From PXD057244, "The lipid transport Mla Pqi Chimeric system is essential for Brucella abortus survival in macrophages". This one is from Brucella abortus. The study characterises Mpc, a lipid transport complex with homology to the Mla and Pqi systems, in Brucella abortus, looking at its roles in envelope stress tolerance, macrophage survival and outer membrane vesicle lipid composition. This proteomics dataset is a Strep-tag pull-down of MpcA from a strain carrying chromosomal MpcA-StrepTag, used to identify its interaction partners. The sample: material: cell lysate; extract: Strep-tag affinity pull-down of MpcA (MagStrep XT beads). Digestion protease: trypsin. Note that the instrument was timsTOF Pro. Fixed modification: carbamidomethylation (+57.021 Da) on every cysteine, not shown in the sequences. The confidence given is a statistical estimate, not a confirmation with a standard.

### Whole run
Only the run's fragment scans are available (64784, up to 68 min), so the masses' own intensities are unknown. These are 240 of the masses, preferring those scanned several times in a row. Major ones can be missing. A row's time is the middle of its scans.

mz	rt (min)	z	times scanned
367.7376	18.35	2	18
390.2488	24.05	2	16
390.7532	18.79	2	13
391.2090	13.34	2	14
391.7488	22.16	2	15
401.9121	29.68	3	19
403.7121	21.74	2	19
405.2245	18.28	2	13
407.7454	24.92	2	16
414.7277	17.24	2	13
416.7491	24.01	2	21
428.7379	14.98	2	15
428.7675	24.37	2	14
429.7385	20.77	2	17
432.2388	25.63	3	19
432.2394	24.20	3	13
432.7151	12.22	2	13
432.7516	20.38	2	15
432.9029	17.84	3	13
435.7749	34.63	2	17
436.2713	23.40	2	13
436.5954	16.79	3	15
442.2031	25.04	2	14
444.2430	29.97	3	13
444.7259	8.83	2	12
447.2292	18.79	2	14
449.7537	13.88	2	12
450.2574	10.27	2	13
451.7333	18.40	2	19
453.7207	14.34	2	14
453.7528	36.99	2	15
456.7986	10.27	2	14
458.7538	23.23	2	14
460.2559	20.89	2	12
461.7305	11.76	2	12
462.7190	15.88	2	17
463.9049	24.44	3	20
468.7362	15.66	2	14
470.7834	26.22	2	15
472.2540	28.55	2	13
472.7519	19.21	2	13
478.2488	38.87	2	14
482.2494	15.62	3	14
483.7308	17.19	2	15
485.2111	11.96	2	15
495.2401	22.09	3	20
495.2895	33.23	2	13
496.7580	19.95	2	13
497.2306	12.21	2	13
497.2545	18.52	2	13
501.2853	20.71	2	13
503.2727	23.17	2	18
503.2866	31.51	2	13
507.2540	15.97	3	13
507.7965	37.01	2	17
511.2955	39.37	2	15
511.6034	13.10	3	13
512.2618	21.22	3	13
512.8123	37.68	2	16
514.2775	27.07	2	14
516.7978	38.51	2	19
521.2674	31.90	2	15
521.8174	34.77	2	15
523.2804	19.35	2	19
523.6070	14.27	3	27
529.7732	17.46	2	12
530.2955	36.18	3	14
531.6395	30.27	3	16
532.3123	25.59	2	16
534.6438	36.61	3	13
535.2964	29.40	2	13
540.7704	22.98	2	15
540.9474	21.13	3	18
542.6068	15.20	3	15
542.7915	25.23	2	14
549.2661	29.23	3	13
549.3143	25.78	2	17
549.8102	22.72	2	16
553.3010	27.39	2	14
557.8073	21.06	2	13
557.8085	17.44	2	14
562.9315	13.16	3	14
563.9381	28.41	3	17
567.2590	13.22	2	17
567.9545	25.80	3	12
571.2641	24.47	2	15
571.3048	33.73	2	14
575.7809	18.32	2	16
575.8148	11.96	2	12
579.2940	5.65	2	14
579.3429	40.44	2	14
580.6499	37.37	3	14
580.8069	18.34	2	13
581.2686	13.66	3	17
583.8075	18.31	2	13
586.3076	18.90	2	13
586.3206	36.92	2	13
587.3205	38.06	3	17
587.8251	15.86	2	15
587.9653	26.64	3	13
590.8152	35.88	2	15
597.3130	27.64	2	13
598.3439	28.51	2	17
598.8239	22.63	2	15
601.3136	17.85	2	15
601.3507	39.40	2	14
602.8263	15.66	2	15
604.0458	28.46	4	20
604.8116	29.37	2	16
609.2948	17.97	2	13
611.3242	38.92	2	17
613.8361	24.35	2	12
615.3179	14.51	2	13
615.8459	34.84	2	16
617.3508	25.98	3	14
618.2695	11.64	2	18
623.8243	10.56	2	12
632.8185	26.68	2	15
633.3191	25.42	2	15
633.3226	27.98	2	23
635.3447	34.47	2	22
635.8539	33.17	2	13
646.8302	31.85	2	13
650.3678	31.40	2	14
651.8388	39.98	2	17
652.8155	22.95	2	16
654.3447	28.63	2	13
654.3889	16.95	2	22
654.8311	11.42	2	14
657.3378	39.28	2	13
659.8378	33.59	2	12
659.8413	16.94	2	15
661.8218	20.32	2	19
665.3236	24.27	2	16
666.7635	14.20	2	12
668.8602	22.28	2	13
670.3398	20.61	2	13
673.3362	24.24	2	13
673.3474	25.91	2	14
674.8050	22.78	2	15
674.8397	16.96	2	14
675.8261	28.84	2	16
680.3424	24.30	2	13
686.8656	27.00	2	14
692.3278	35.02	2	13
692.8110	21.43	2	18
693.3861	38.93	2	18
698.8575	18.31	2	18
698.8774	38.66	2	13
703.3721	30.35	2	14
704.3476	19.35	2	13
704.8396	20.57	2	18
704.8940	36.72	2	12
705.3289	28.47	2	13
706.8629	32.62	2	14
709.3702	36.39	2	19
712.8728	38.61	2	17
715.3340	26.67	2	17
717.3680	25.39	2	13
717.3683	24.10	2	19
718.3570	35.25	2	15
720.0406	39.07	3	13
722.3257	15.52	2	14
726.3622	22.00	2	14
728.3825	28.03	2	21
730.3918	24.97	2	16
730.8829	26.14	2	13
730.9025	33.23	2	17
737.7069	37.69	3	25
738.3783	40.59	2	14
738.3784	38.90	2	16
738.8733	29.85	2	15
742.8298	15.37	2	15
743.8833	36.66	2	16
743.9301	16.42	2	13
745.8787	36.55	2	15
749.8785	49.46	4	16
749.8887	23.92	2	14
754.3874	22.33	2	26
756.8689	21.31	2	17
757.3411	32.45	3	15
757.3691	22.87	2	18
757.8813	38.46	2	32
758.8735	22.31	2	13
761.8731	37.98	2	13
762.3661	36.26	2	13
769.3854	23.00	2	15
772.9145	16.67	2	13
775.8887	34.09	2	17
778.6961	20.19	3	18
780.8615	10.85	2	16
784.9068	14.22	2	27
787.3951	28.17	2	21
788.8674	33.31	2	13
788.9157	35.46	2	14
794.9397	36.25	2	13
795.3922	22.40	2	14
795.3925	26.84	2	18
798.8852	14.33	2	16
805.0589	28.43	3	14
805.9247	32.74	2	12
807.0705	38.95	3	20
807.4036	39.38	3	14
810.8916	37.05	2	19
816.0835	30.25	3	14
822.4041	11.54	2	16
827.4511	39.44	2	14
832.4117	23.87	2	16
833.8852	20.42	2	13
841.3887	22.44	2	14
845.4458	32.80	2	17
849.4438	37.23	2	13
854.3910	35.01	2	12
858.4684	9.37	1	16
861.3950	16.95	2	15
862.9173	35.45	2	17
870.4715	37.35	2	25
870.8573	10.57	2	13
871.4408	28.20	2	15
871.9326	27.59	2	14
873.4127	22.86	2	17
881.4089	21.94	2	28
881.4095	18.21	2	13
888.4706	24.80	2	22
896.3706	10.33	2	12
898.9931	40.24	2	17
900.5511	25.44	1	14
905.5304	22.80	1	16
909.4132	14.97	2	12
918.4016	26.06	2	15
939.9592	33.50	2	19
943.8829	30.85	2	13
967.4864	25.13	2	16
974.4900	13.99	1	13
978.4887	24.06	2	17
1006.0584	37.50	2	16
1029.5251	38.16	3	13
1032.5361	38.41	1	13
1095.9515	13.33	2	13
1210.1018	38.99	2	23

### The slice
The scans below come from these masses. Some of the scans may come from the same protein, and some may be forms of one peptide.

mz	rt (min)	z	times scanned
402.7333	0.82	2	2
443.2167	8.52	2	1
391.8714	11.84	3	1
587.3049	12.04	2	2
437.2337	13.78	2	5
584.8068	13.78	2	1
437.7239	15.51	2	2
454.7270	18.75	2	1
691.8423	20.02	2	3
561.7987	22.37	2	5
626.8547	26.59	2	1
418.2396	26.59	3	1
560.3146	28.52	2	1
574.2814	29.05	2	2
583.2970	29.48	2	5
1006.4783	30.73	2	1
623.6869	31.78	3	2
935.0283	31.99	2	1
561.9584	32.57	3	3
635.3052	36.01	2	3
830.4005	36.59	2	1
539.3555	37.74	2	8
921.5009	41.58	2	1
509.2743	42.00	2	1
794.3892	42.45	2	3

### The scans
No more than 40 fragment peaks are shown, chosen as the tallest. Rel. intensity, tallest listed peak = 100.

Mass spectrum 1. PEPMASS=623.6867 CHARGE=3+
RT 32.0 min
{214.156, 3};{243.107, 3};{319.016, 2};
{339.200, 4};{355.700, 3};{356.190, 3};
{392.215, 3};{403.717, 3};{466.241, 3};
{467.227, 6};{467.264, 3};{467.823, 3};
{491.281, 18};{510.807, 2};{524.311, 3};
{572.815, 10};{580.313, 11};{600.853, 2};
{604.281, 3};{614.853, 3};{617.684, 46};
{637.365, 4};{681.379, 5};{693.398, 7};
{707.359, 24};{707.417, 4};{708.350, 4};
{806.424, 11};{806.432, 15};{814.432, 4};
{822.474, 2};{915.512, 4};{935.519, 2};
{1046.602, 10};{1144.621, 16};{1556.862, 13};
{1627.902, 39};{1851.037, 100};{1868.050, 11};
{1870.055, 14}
Fragment assignments:
| m/z | ion |
|---|---|
| 214.156 | a2 |
| 243.107 | AGN internal |
| 392.215 | y4 |
| 403.717 | y8(2+) |
| 466.241 | b5-H2O |
| 467.227 | b5-NH3 |
| 467.264 | b10-NH3(2+) |
| 491.281 | y5 |
| 572.815 | y12(2+) |
| 580.313 | b6-NH3 |
| 617.684 | parent-H2O(3+) |
| 681.379 | b14-NH3(2+) |
| 693.398 | y14(2+) |
| 707.359 | y7 |
| 707.417 | b7-H2O |
| 806.424 | y8 |
| 822.474 | b8 |
| 1046.602 | b11-NH3 |
| 1144.621 | y12 |
| 1556.862 | y16 |
| 1627.902 | y17 |
Peptide: QIAGNLKPGAIVTDVGSTK
Reliability: firm
Other possibilities: n/a
Source protein: prephenate dehydrogenase (tyrC, Q57AR6)

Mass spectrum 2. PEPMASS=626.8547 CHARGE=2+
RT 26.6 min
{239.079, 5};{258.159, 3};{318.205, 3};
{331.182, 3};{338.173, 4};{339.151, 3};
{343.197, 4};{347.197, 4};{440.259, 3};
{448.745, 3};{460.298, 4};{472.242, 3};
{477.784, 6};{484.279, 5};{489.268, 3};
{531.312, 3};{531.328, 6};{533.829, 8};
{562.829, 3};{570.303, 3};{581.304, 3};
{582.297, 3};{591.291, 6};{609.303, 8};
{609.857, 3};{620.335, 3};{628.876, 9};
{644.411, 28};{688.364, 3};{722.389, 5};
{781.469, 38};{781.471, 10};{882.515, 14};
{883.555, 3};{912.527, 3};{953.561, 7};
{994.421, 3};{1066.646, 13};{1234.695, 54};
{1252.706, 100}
Fragment assignments:
| m/z | ion |
|---|---|
| 258.159 | y2-H2O |
| 343.197 | GLAT internal |
| 347.197 | y3 |
| 472.242 | b5 |
| 489.268 | b10(2+) |
| 531.328 | y5 |
| 533.829 | y10(2+) |
| 581.304 | a6 |
| 591.291 | b6-H2O |
| 609.303 | b6 |
| 644.411 | y6 |
| 722.389 | b7 |
| 781.469 | y7 |
| 882.515 | y8 |
| 953.561 | y9 |
| 1066.646 | y10 |
| 1252.706 | parent |
Peptide: EGLATHIAIATR
Reliability: firm
Other possibilities: n/a
Source protein: prephenate dehydrogenase (tyrC, Q57AR6)

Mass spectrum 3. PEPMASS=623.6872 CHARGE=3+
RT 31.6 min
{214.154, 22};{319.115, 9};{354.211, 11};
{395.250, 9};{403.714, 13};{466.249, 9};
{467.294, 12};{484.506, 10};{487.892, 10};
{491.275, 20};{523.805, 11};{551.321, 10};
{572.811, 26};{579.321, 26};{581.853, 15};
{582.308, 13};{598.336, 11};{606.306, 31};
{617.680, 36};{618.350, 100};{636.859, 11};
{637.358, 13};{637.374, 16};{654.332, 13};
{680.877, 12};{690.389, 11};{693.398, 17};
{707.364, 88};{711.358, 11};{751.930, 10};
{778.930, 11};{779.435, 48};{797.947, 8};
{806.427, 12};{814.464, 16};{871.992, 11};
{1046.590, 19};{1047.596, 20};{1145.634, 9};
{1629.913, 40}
The same precursor as scan 1 and at about the same time. Shared peaks include scan 1's y5, y7, y8, y8(2+), y12(2+) and y14(2+).
Fragment assignments:
| m/z | ion |
|---|---|
| 214.154 | a2 |
| 354.211 | b7-H2O(2+) |
| 403.714 | y8(2+) |
| 466.249 | b5-H2O |
| 491.275 | y5 |
| 523.805 | b11-NH3(2+) |
| 572.811 | y12(2+) |
| 579.321 | b6-H2O |
| 581.853 | b12(2+) |
| 606.306 | y6 |
| 617.680 | parent-H2O(3+) |
| 636.859 | y13(2+) |
| 637.358 | y13(2+)+i |
| 680.877 | b14-H2O(2+) |
| 693.398 | y14(2+) |
| 707.364 | y7 |
| 778.930 | y16(2+) |
| 806.427 | y8 |
| 814.464 | y17(2+) |
| 1046.590 | b11-NH3 |
| 1047.596 | b11-NH3+i |
Peptide: QIAGNLKPGAIVTDVGSTK
Reliability: firm
Other possibilities: n/a
Source protein: prephenate dehydrogenase (tyrC, Q57AR6)

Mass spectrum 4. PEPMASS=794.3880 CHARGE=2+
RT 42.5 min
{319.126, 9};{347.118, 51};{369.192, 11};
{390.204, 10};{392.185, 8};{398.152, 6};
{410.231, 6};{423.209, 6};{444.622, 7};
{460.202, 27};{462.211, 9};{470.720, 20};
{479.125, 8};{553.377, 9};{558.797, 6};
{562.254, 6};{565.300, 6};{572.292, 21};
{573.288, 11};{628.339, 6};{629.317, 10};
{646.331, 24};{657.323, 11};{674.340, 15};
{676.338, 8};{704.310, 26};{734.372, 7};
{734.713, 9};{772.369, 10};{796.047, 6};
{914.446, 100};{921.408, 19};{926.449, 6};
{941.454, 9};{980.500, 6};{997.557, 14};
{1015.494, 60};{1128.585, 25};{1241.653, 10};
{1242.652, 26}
Fragment assignments:
| m/z | ion |
|---|---|
| 319.126 | a2 |
| 347.118 | b2 |
| 460.202 | b3 |
| 573.288 | b4 |
| 674.340 | b5 |
| 704.310 | y6 |
| 914.446 | y8 |
| 1015.494 | y9 |
| 1128.585 | y10 |
| 1241.653 | y11 |
Peptide: WCILTPLPDTDEK
Reliability: good
Other possibilities: n/a
Source protein: prephenate dehydrogenase (tyrC, Q57AR6)

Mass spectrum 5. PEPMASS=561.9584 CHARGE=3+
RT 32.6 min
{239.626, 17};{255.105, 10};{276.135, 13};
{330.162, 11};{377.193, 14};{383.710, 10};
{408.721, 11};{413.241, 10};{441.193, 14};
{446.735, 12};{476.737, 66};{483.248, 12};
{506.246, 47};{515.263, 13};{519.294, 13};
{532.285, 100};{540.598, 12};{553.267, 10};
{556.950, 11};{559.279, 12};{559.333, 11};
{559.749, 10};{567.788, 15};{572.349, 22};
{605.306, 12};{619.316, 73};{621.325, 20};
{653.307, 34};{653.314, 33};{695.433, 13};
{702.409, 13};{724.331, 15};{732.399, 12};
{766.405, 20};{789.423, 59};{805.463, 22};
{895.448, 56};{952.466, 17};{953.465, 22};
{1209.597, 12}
Fragment assignments:
| m/z | ion |
|---|---|
| 255.105 | b2-NH3 |
| 383.710 | b6(2+) |
| 413.241 | LEGL internal |
| 476.737 | b8(2+) |
| 506.246 | b4 |
| 515.263 | y6-NH3 |
| 532.285 | y6 |
| 567.788 | b10-H2O(2+) |
| 605.306 | b11(2+) |
| 619.316 | y7 |
| 653.314 | b5 |
| 732.399 | y8 |
| 766.405 | b6 |
| 789.423 | y9 |
| 895.448 | b7 |
| 952.466 | b8 |
| 1209.597 | b11 |
Peptide: DRPHFLEGLSGVSGGR
Reliability: firm
Other possibilities: n/a
Source protein: GlcG protein (BruAb1_1757, Q57BA9)

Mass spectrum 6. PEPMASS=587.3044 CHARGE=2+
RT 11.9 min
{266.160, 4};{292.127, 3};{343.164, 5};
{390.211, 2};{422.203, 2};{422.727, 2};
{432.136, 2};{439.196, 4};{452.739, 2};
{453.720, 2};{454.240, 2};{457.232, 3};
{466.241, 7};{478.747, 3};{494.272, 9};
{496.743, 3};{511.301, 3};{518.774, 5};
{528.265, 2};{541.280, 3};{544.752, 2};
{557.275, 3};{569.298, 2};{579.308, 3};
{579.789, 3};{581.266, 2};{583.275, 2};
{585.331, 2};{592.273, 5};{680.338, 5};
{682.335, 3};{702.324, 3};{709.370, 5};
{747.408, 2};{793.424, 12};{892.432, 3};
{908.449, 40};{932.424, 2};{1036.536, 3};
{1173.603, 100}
Fragment assignments:
| m/z | ion |
|---|---|
| 266.160 | b2 |
| 466.241 | y3 |
| 494.272 | b4 |
| 518.774 | y8(2+) |
| 581.266 | y4 |
| 680.338 | y5 |
| 793.424 | y6 |
| 908.449 | y7 |
| 1036.536 | y8 |
| 1173.603 | parent |
Peptide: HKDIVDYQR
Reliability: firm
Other possibilities: n/a
Source protein: Oxygen-dependent coproporphyrinogen-III oxidase (hemF, Q57BW7)

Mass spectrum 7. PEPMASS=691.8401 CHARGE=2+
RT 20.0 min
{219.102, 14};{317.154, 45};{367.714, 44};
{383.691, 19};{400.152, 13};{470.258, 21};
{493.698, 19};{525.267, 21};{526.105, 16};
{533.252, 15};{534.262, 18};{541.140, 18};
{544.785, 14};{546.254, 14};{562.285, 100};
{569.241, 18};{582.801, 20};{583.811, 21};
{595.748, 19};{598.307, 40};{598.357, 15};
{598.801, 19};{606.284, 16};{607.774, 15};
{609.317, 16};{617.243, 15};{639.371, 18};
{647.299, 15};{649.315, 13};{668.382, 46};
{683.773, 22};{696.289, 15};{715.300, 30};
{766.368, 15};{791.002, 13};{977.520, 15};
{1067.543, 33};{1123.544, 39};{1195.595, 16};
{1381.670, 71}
Fragment assignments:
| m/z | ion |
|---|---|
| 219.102 | y2 |
| 470.258 | b5 |
| 525.267 | b11-H2O(2+) |
| 534.262 | b11(2+) |
| 562.285 | y11(2+) |
| 582.801 | b12(2+) |
| 598.357 | b6 |
| 609.317 | b13-H2O(2+) |
| 617.243 | y6 |
| 696.289 | y7-H2O |
| 1067.543 | b11 |
| 1123.544 | y11 |
Peptide: STAPLKAPEGDPAE
Reliability: good
Other possibilities: n/a
Source protein: prephenate dehydrogenase (tyrC, Q57AR6)

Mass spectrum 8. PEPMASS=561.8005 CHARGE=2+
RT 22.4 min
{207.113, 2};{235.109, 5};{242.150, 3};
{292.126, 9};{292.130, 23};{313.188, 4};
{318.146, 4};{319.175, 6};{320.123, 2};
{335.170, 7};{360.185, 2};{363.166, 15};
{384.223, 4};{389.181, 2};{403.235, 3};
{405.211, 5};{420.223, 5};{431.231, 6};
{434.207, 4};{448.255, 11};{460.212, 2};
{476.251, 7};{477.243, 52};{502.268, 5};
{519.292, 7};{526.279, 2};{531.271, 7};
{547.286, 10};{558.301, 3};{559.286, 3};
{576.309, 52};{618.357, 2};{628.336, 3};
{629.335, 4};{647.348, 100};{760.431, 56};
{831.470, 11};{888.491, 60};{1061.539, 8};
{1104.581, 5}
Fragment assignments:
| m/z | ion |
|---|---|
| 207.113 | a2 |
| 235.109 | b2 |
| 242.150 | GAL internal |
| 292.130 | b3 |
| 313.188 | GALA internal |
| 319.175 | y3 |
| 335.170 | a4 |
| 363.166 | b4 |
| 405.211 | YGAL internal |
| 420.223 | y4 |
| 448.255 | a5 |
| 460.212 | y5-NH3 |
| 476.251 | b5 |
| 477.243 | y5 |
| 519.292 | a6 |
| 526.279 | y11(2+) |
| 547.286 | b6 |
| 558.301 | y6-H2O |
| 559.286 | y6-NH3 |
| 576.309 | y6 |
| 629.335 | y7-H2O |
| 647.348 | y7 |
| 760.431 | y8 |
| 831.470 | y9 |
| 888.491 | y10 |
Peptide: AYGALAVGTGSR
Reliability: firm
Other possibilities: n/a
Source protein: GlcG protein (BruAb1_1757, Q57BA9)

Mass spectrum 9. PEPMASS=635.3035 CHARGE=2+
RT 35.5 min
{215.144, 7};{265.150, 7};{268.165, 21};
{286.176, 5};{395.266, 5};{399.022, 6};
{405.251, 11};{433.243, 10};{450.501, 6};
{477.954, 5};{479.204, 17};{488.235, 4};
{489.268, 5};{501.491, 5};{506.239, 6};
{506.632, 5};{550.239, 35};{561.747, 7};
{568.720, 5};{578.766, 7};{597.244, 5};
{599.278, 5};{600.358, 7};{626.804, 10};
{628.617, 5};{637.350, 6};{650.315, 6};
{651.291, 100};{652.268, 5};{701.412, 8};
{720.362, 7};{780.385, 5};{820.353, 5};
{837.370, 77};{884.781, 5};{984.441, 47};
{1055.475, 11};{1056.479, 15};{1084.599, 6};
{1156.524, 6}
Fragment assignments:
| m/z | ion |
|---|---|
| 268.165 | b3-H2O |
| 286.176 | b3 |
| 405.251 | a4 |
| 433.243 | b4 |
| 479.204 | y4 |
| 506.239 | TAFW internal |
| 550.239 | y5 |
| 578.766 | y10(2+) |
| 651.291 | y6 |
| 837.370 | y7 |
| 984.441 | y8 |
| 1055.475 | y9 |
| 1156.524 | y10 |
Peptide: LTAFWTACGSR
Reliability: firm
Other possibilities: n/a
Source protein: prephenate dehydrogenase (tyrC, Q57AR6)

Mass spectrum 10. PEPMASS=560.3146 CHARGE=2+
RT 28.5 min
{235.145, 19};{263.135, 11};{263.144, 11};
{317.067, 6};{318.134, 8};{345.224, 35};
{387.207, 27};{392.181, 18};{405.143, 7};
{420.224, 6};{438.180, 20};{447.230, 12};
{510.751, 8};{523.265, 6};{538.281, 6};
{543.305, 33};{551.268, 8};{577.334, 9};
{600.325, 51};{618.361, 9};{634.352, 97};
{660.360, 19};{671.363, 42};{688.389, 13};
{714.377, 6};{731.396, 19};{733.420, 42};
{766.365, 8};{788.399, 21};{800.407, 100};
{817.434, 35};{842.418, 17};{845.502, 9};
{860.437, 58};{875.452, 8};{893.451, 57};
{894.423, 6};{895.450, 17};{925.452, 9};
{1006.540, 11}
Fragment assignments:
| m/z | ion |
|---|---|
| 387.207 | b3 |
| 447.230 | y8(2+) |
| 543.305 | b5 |
| 577.334 | y5 |
| 634.352 | y6 |
| 733.420 | y7 |
| 875.452 | y8-H2O |
| 893.451 | y8 |
| 1006.540 | y9 |
Peptide: IICVGTTSLR
Reliability: firm
Other possibilities: n/a
Source protein: S-adenosylmethionine:tRNA ribosyltransferase-isomerase (queA, Q57D45)

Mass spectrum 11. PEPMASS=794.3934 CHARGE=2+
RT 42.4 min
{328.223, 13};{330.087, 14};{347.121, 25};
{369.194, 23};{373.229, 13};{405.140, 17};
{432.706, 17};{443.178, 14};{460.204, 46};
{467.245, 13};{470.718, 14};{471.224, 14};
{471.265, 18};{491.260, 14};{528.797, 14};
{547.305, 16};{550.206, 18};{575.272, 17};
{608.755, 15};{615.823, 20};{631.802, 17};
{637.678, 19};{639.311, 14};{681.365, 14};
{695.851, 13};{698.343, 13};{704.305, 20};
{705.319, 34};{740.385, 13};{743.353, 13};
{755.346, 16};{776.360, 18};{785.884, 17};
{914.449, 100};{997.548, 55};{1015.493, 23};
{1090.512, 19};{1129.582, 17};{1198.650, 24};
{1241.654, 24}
Same precursor as scan 4 and at about the same time. Shared peaks include that scan's b2, b3, y6, y8, y9 and y11.
Fragment assignments:
| m/z | ion |
|---|---|
| 328.223 | ILT internal |
| 347.121 | b2 |
| 460.204 | b3 |
| 704.305 | y6 |
| 785.884 | parent-NH3(2+) |
| 914.449 | y8 |
| 1015.493 | y9 |
| 1241.654 | y11 |
Peptide: WCILTPLPDTDEK
Reliability: good
Other possibilities: n/a
Source protein: prephenate dehydrogenase (tyrC, Q57AR6)

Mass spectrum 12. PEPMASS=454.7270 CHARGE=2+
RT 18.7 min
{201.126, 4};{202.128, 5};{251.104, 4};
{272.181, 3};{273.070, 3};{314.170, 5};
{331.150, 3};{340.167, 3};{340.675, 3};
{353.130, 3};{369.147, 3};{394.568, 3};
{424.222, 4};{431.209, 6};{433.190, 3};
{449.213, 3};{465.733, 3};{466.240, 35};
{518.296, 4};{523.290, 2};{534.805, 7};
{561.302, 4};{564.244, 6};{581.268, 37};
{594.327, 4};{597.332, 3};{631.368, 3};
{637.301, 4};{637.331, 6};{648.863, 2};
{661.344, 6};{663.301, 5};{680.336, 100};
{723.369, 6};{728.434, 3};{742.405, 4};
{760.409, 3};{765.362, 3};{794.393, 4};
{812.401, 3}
Against scan 6, this peptide measures about 265.15 Da lighter. The peaks in common include scan 6's y3, y4 and y5.
Fragment assignments:
| m/z | ion |
|---|---|
| 201.126 | a2 |
| 340.675 | y5(2+) |
| 449.213 | y3-NH3 |
| 466.240 | y3 |
| 564.244 | y4-NH3 |
| 581.268 | y4 |
| 663.301 | y5-NH3 |
| 680.336 | y5 |
Peptide: DIVDYQR
Reliability: good
Other possibilities: n/a
Source protein: Oxygen-dependent coproporphyrinogen-III oxidase (hemF, Q57BW7)

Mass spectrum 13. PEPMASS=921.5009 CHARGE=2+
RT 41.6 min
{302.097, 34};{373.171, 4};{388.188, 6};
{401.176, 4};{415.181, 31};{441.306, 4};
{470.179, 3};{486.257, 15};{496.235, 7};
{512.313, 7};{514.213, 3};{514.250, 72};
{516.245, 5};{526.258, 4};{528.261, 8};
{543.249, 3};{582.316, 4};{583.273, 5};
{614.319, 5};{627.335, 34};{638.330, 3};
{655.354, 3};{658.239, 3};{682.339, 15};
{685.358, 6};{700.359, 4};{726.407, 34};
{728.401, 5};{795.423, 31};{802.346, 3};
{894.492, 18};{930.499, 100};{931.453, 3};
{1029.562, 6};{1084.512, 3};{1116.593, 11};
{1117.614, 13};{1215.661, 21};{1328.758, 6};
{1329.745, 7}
Fragment assignments:
| m/z | ion |
|---|---|
| 302.097 | b3 |
| 415.181 | b4 |
| 486.257 | y5-NH3 |
| 496.235 | b5-H2O |
| 514.250 | b5 |
| 627.335 | b6 |
| 726.407 | b7 |
| 795.423 | b8-H2O |
| 894.492 | b9-H2O |
| 930.499 | y10 |
| 1029.562 | y11 |
| 1116.593 | y12 |
| 1215.661 | y13 |
| 1328.758 | y14 |
Peptide: DADLVIVSVPVGSSGTVAR
Reliability: good
Other possibilities: n/a
Source protein: prephenate dehydrogenase (tyrC, Q57AR6)

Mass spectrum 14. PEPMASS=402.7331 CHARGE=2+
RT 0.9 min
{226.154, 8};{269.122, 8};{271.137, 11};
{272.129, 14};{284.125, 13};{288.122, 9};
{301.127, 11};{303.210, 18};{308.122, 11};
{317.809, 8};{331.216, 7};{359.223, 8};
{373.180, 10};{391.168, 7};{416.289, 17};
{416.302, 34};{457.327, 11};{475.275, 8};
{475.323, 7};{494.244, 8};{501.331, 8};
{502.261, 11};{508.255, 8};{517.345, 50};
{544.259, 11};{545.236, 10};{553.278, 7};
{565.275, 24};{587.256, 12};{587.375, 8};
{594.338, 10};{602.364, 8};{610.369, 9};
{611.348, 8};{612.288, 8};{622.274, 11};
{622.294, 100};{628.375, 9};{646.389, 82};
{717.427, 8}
Fragment assignments:
| m/z | ion |
|---|---|
| 288.122 | b3 |
| 303.210 | y2 |
| 359.223 | y6(2+) |
| 416.302 | y3 |
| 502.261 | b5 |
| 517.345 | y4 |
| 628.375 | y5-H2O |
| 646.389 | y5 |
| 717.427 | y6 |
Peptide: SAETLKR
Reliability: firm
Other possibilities: n/a
Source protein: prephenate dehydrogenase (tyrC, Q57AR6)

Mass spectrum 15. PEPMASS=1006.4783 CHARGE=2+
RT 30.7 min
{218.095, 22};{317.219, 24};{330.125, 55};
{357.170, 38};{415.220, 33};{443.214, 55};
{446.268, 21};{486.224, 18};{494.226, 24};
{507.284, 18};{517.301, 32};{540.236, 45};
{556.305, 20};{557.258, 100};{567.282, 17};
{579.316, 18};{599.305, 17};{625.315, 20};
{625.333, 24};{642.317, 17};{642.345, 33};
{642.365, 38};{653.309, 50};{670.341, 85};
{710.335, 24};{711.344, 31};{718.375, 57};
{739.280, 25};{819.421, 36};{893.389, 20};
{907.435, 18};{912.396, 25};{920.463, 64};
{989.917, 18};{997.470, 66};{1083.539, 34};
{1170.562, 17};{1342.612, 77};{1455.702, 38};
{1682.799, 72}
Fragment assignments:
| m/z | ion |
|---|---|
| 317.219 | y3 |
| 330.125 | b3 |
| 415.220 | a4 |
| 443.214 | b4 |
| 517.301 | y5 |
| 540.236 | b5-NH3 |
| 557.258 | b5 |
| 642.345 | a6 |
| 653.309 | b6-NH3 |
| 670.341 | b6 |
| 710.335 | b7-NH3 |
| 718.375 | y7 |
| 819.421 | y8 |
| 912.396 | b9-NH3 |
| 920.463 | y9 |
| 997.470 | parent-H2O(2+) |
| 1083.539 | y10 |
| 1170.562 | y11 |
| 1342.612 | y13 |
| 1455.702 | y14 |
Peptide: AEELNLGDSYTTNSAEAVK
Reliability: firm
Other possibilities: n/a
Source protein: prephenate dehydrogenase (tyrC, Q57AR6)

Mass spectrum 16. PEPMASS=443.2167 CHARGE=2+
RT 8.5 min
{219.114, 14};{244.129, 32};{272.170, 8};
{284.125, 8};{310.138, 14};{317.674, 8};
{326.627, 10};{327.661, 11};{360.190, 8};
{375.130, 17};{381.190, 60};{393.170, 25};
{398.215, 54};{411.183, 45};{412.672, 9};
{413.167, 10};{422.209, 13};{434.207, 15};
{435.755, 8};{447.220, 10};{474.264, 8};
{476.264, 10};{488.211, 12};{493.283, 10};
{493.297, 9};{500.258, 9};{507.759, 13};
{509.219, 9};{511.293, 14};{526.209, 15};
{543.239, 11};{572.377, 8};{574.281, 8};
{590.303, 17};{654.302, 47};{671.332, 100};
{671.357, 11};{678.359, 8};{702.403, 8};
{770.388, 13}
Fragment assignments:
| m/z | ion |
|---|---|
| 244.129 | y2-NH3 |
| 375.130 | b3 |
| 381.190 | y3-NH3 |
| 398.215 | y3 |
| 434.207 | parent-H2O(2+) |
| 488.211 | b4 |
| 493.283 | y4-H2O |
| 511.293 | y4 |
| 654.302 | y5-NH3 |
| 671.332 | y5 |
| 770.388 | y6 |
Peptide: DVCLHNK
Reliability: firm
Other possibilities: n/a
Source protein: prephenate dehydrogenase (tyrC, Q57AR6)

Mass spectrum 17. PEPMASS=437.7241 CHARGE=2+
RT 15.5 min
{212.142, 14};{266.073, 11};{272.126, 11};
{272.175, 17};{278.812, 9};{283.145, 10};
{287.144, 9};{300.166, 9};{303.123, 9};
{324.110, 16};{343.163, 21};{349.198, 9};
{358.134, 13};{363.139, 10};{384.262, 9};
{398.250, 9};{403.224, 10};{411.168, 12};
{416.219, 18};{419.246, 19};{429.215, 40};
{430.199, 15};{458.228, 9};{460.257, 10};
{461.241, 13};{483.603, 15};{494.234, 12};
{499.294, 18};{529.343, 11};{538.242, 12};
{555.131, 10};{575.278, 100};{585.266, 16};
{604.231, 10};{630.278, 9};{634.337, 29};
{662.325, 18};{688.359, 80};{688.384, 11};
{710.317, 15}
Fragment assignments:
| m/z | ion |
|---|---|
| 272.175 | a2 |
| 300.166 | b2 |
| 343.163 | LN(deam)N internal |
| 358.134 | N(deam)NQ internal |
| 429.215 | parent-NH3(2+) |
| 460.257 | y4 |
| 575.278 | y5 |
| 688.359 | y6 |
| 710.317 | b6-H2O |
Peptide: WLN(deam)NQAK
Reliability: tentative
Other possibilities: WLNN(deam)QAK [speculative]; WLNNQ(deam)AK [speculative]
Source protein: GlcG protein (BruAb1_1757, Q57BA9)

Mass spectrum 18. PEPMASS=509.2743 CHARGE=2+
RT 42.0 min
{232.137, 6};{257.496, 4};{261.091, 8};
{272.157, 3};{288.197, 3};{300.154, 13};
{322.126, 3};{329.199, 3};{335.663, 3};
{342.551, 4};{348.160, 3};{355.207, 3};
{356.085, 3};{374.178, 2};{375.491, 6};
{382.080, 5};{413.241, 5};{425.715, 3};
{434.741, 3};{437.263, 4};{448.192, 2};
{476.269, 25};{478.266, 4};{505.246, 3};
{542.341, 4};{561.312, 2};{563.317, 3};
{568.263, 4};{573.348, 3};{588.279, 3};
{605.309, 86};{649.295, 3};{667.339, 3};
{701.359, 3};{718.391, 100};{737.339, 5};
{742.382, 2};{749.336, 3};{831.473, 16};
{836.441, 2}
Fragment assignments:
| m/z | ion |
|---|---|
| 232.137 | y2 |
| 261.091 | EM internal |
| 272.157 | a3 |
| 300.154 | b3 |
| 413.241 | b4 |
| 476.269 | y4 |
| 588.279 | y5-NH3 |
| 605.309 | y5 |
| 701.359 | y6-NH3 |
| 718.391 | y6 |
| 831.473 | y7 |
Peptide: DAILEMLGR
Reliability: firm
Other possibilities: n/a
Source protein: prephenate dehydrogenase (tyrC, Q57AR6)

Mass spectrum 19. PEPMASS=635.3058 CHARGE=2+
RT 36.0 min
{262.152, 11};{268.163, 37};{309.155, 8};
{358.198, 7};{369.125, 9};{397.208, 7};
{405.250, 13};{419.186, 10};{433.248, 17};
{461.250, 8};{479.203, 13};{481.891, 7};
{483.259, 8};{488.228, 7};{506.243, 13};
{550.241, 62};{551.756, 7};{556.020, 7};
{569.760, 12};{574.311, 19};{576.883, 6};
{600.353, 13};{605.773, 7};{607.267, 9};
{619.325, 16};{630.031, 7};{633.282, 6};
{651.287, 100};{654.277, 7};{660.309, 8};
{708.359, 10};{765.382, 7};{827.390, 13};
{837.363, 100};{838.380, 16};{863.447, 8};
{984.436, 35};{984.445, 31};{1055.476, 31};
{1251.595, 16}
Same precursor as scan 9. Recurring here: scan 9's b4, y4, y5, y6, y7, y8 and y9.
Fragment assignments:
| m/z | ion |
|---|---|
| 262.152 | y2 |
| 268.163 | b3-H2O |
| 405.250 | a4 |
| 419.186 | y7(2+) |
| 433.248 | b4 |
| 479.203 | y4 |
| 506.243 | TAFW internal |
| 550.241 | y5 |
| 569.760 | y10-H2O(2+) |
| 619.325 | b5 |
| 633.282 | y6-H2O |
| 651.287 | y6 |
| 837.363 | y7 |
| 984.436 | y8 |
| 1055.476 | y9 |
Peptide: LTAFWTACGSR
Reliability: firm
Other possibilities: n/a
Source protein: prephenate dehydrogenase (tyrC, Q57AR6)

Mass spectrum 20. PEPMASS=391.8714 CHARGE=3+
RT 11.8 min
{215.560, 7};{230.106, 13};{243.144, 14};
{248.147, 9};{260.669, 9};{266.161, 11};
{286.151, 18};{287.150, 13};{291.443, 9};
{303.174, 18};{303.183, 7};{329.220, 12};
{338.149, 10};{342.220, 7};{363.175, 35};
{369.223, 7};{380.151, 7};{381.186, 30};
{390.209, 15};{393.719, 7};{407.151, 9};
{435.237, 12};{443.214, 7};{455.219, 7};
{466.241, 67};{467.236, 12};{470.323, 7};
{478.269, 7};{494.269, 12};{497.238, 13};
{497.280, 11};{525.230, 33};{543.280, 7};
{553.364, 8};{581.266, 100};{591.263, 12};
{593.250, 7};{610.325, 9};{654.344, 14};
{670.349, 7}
The same neutral mass as scan 6, in a different charge state and at about the same time. The peaks in common include scan 6's b2, b4, y3 and y4.
Fragment assignments:
| m/z | ion |
|---|---|
| 248.147 | b2-H2O |
| 266.161 | b2 |
| 286.151 | y2-NH3 |
| 303.174 | y2 |
| 363.175 | b3-H2O |
| 381.186 | b3 |
| 443.214 | DIVD internal |
| 466.241 | y3 |
| 494.269 | b4 |
| 581.266 | y4 |
Peptide: HKDIVDYQR
Reliability: firm
Other possibilities: n/a
Source protein: Oxygen-dependent coproporphyrinogen-III oxidase (hemF, Q57BW7)

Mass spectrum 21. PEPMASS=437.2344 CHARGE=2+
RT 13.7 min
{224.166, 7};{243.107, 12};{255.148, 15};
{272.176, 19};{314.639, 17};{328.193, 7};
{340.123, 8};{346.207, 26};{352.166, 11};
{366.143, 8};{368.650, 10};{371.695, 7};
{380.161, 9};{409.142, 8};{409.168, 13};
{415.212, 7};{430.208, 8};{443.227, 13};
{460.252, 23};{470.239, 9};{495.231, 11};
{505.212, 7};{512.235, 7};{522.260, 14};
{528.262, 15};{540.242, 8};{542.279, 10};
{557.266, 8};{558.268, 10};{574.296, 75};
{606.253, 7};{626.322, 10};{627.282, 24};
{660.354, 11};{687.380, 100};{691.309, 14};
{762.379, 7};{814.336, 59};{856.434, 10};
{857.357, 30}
Fragment assignments:
| m/z | ion |
|---|---|
| 272.176 | a2 |
| 346.207 | y3 |
| 443.227 | y4-NH3 |
| 460.252 | y4 |
| 470.239 | LNNQ internal |
| 528.262 | b4 |
| 557.266 | y5-NH3 |
| 574.296 | y5 |
| 687.380 | y6 |
Peptide: WLNNQAK
Reliability: firm
Other possibilities: n/a
Source protein: GlcG protein (BruAb1_1757, Q57BA9)

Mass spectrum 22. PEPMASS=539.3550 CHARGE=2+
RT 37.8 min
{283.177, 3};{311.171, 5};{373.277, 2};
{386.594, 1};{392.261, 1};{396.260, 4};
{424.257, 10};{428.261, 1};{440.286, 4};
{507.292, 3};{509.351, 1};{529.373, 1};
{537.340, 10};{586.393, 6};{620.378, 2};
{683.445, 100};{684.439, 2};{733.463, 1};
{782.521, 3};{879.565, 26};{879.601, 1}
Fragment assignments:
| m/z | ion |
|---|---|
| 311.171 | VPGG internal |
| 373.277 | y3 |
| 424.257 | PGGVL internal |
| 440.286 | y9(2+) |
| 507.292 | PVPGGV internal |
| 529.373 | y5 |
| 537.340 | PGGVLI internal |
| 586.393 | y6 |
| 683.445 | y7 |
| 782.521 | y8 |
| 879.565 | y9 |
Peptide: VVPVPGGVLIK
Reliability: firm
Other possibilities: n/a
Source protein: GlcG protein (BruAb1_1757, Q57BA9)

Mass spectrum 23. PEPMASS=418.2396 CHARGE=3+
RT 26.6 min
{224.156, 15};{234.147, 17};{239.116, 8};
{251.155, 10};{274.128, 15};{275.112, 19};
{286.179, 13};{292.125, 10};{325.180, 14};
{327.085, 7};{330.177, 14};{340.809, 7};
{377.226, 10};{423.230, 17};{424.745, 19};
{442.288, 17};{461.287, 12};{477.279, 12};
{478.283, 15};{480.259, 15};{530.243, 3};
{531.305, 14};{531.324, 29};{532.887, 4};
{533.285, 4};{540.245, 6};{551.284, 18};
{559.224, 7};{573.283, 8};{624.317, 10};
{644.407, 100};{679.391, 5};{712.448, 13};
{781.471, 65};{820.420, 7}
The same neutral mass as scan 2, in a different charge state and at about the same time. Shared peaks include that scan's y5, y6 and y7.
Fragment assignments:
| m/z | ion |
|---|---|
| 330.177 | y3-NH3 |
| 477.279 | y9(2+) |
| 531.324 | y5 |
| 644.407 | y6 |
| 781.471 | y7 |
Peptide: EGLATHIAIATR
Reliability: good
Other possibilities: n/a
Source protein: prephenate dehydrogenase (tyrC, Q57AR6)

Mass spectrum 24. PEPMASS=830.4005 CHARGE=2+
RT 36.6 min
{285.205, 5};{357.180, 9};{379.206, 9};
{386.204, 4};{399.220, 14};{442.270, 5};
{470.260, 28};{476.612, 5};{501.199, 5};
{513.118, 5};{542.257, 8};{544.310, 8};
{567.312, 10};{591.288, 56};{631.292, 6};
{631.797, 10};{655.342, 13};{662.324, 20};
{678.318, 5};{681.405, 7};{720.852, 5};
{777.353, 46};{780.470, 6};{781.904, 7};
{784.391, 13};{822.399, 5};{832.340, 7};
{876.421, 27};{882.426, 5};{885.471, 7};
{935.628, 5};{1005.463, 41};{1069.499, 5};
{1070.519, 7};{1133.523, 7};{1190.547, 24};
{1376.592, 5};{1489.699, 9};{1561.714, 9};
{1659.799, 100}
Fragment assignments:
| m/z | ion |
|---|---|
| 379.206 | y3 |
| 399.220 | b4 |
| 470.260 | b5 |
| 591.288 | y5 |
| 631.292 | y12(2+) |
| 655.342 | b7 |
| 662.324 | y6 |
| 777.353 | y7 |
| 784.391 | b8 |
| 876.421 | y8 |
| 1005.463 | y9 |
| 1069.499 | b11 |
| 1133.523 | y10 |
| 1190.547 | y11 |
| 1376.592 | y13 |
| 1489.699 | y14 |
| 1659.799 | parent |
Peptide: GIIDAGQEVDAPDFGR
Reliability: firm
Other possibilities: n/a
Source protein: prephenate dehydrogenase (tyrC, Q57AR6)

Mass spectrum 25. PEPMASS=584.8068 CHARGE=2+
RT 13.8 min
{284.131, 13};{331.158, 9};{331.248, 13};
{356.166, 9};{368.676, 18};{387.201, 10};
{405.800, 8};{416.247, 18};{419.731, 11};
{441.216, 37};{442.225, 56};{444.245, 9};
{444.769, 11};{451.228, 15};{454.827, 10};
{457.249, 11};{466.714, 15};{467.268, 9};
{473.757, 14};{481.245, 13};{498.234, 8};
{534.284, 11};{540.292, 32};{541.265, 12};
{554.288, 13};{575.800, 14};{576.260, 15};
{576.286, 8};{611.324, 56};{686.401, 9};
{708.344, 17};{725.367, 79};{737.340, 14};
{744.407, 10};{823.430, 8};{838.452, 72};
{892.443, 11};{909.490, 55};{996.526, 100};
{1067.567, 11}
Fragment assignments:
| m/z | ion |
|---|---|
| 331.158 | b4 |
| 416.247 | a5 |
| 419.731 | y7(2+) |
| 441.216 | y3 |
| 444.245 | b5 |
| 534.284 | y10(2+) |
| 540.292 | y4 |
| 541.265 | b6-NH3 |
| 575.800 | parent-H2O(2+) |
| 576.286 | parent-NH3(2+) |
| 611.324 | y5 |
| 708.344 | y6-NH3 |
| 725.367 | y6 |
| 838.452 | y7 |
| 909.490 | y8 |
| 996.526 | y9 |
| 1067.567 | y10 |
Peptide: TASALNAVHER
Reliability: firm
Other possibilities: n/a
Source protein: S-adenosylmethionine:tRNA ribosyltransferase-isomerase (queA, Q57D45)

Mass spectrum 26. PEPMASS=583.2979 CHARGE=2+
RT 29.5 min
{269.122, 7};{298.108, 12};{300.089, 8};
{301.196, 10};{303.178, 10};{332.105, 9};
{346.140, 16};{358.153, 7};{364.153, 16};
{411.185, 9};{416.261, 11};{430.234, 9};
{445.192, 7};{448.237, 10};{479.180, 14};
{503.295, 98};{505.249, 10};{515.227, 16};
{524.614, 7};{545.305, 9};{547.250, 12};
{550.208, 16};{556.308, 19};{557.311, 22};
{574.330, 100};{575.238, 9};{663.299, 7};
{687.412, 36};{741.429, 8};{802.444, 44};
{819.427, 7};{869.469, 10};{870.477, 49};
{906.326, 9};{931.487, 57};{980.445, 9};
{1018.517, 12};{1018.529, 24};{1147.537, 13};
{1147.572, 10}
Fragment assignments:
| m/z | ion |
|---|---|
| 303.178 | y2 |
| 346.140 | b3-H2O |
| 364.153 | b3 |
| 416.261 | y3 |
| 445.192 | SEDL internal |
| 479.180 | b4 |
| 503.295 | y4 |
| 557.311 | y5-NH3 |
| 574.330 | y5 |
| 663.299 | b6 |
| 687.412 | y6 |
| 802.444 | y7 |
| 931.487 | y8 |
| 1018.517 | y9 |
Peptide: FSEDLASLQR
Reliability: firm
Other possibilities: n/a
Source protein: prephenate dehydrogenase (tyrC, Q57AR6)

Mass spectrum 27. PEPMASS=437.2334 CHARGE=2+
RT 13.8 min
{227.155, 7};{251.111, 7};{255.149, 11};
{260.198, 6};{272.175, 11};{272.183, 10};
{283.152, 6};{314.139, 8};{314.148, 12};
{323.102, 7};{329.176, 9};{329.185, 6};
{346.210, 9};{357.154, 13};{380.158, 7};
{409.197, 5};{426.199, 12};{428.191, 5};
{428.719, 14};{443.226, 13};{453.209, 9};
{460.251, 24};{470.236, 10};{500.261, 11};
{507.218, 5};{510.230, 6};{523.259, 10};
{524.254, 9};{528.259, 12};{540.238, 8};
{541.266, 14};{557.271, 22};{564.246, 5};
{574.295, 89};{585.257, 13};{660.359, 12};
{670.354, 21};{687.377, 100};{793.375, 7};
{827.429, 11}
Same precursor as scan 21 and at about the same time. The peaks in common include scan 21's b4, y3, y4, y5 and y6.
Fragment assignments:
| m/z | ion |
|---|---|
| 272.175 | a2 |
| 314.148 | NQA internal |
| 329.185 | y3-NH3 |
| 346.210 | y3 |
| 357.154 | NNQ internal |
| 428.191 | NNQA internal |
| 428.719 | parent-NH3(2+) |
| 443.226 | y4-NH3 |
| 460.251 | y4 |
| 470.236 | LNNQ internal |
| 500.261 | a4 |
| 528.259 | b4 |
| 557.271 | y5-NH3 |
| 574.295 | y5 |
| 670.354 | y6-NH3 |
| 687.377 | y6 |
Peptide: WLNNQAK
Reliability: firm
Other possibilities: n/a
Source protein: GlcG protein (BruAb1_1757, Q57BA9)

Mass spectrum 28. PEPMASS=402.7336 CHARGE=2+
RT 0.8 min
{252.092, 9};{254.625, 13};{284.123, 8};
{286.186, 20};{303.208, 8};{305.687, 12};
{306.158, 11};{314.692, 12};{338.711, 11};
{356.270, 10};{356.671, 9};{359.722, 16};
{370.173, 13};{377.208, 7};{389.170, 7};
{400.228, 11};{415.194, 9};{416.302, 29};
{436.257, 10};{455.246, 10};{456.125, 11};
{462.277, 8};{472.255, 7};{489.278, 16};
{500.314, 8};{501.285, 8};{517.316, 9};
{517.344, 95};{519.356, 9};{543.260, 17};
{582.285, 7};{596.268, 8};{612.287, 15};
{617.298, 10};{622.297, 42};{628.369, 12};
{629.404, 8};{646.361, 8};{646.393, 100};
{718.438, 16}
Same precursor as scan 14 and at about the same time. Recurring here: that scan's y3, y4 and y5.
Fragment assignments:
| m/z | ion |
|---|---|
| 286.186 | y2-NH3 |
| 314.692 | y5-H2O(2+) |
| 389.170 | b4 |
| 416.302 | y3 |
| 517.344 | y4 |
| 646.393 | y5 |
Peptide: SAETLKR
Reliability: firm
Other possibilities: n/a
Source protein: prephenate dehydrogenase (tyrC, Q57AR6)

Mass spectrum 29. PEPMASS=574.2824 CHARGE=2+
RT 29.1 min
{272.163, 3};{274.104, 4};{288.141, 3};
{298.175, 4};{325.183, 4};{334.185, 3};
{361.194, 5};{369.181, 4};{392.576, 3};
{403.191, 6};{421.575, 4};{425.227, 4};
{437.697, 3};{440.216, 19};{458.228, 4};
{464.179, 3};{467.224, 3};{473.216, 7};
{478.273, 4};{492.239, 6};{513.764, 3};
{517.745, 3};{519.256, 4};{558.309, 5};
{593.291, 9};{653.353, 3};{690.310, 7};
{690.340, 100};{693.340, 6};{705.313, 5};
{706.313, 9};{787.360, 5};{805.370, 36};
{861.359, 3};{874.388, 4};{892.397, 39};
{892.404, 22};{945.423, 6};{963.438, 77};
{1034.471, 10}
Fragment assignments:
| m/z | ion |
|---|---|
| 274.104 | ASD internal |
| 325.183 | b4-H2O |
| 361.194 | y2 |
| 403.191 | y6(2+) |
| 437.697 | y7-H2O(2+) |
| 440.216 | b5-H2O |
| 458.228 | b5 |
| 473.216 | y8-H2O(2+) |
| 492.239 | y3 |
| 517.745 | y9(2+) |
| 593.291 | y4 |
| 690.340 | y5 |
| 787.360 | b8 |
| 805.370 | y6 |
| 874.388 | y7-H2O |
| 892.397 | y7 |
| 945.423 | y8-H2O |
| 963.438 | y8 |
| 1034.471 | y9 |
Peptide: LAASDPTMWR
Reliability: firm
Other possibilities: n/a
Source protein: prephenate dehydrogenase (tyrC, Q57AR6)

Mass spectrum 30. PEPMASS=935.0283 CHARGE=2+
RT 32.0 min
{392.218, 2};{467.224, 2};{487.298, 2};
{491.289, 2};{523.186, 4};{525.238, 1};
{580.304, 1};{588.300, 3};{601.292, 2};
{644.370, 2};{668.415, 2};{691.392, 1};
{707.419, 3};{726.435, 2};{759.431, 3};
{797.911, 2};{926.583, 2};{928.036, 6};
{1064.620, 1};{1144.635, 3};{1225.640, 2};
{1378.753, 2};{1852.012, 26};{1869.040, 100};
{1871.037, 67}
Same neutral mass as scan 1, in a different charge state and at about the same time. The peaks in common include scan 1's y4, y5 and y12.
Fragment assignments:
| m/z | ion |
|---|---|
| 392.218 | y4 |
| 467.224 | b5-NH3 |
| 491.289 | y5 |
| 580.304 | b6-NH3 |
| 588.300 | y6-H2O |
| 707.419 | b7-H2O |
| 759.431 | b16-NH3(2+) |
| 1144.635 | y12 |
| 1378.753 | b14 |
| 1869.040 | parent |
Peptide: QIAGNLKPGAIVTDVGSTK
Reliability: tentative
Other possibilities: n/a
Source protein: prephenate dehydrogenase (tyrC, Q57AR6), if the peptide is right

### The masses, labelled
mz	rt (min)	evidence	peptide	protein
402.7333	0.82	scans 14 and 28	SAETLKR	tyrC
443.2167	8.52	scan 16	DVCLHNK	tyrC
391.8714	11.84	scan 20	HKDIVDYQR	hemF
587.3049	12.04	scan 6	HKDIVDYQR	hemF
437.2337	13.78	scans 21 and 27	WLNNQAK	GlcG protein (Q57BA9)
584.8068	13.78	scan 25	TASALNAVHER	queA
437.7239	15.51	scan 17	WLN(deam)NQAK (site uncertain)	GlcG protein (Q57BA9)
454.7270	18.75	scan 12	DIVDYQR	hemF
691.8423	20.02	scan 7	STAPLKAPEGDPAE	tyrC
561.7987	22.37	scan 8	AYGALAVGTGSR	GlcG protein (Q57BA9)
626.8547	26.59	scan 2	EGLATHIAIATR	tyrC
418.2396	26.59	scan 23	EGLATHIAIATR	tyrC
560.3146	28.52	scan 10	IICVGTTSLR	queA
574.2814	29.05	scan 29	LAASDPTMWR	tyrC
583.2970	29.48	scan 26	FSEDLASLQR	tyrC
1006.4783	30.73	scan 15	AEELNLGDSYTTNSAEAVK	tyrC
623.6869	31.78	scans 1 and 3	QIAGNLKPGAIVTDVGSTK	tyrC
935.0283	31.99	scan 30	QIAGNLKPGAIVTDVGSTK (uncertain)	tyrC, if the peptide is right
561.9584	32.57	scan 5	DRPHFLEGLSGVSGGR	GlcG protein (Q57BA9)
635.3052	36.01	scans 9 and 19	LTAFWTACGSR	tyrC
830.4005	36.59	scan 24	GIIDAGQEVDAPDFGR	tyrC
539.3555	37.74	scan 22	VVPVPGGVLIK	GlcG protein (Q57BA9)
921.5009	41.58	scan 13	DADLVIVSVPVGSSGTVAR	tyrC
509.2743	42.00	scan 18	DAILEMLGR	tyrC
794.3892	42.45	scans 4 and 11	WCILTPLPDTDEK	tyrC

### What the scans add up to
- Scans 1, 2, 3, 4, 7, 9, 11, 13, 14, 15, 16, 18, 19, 23, 24, 26, 28 and 29: 13 peptides of prephenate dehydrogenase (tyrC, Q57AR6). These scans cover residues 28-103, 146-158, 163-173, 229-264, 287-302 and 308-321 of its 321 residues. Scan 30 may belong here too.
- Scans 5, 8, 17, 21, 22 and 27: 4 peptides of GlcG protein (BruAb1_1757, Q57BA9). These scans cover residues 60-105 of its 143 residues.
- Scans 6, 12 and 20: 2 peptides of Oxygen-dependent coproporphyrinogen-III oxidase (hemF, Q57BW7). These scans cover residues 178-186 of its 303 residues.
- Scans 10 and 25: 2 peptides of S-adenosylmethionine:tRNA ribosyltransferase-isomerase (queA, Q57D45). These scans cover residues 248-258 and 262-271 of its 363 residues.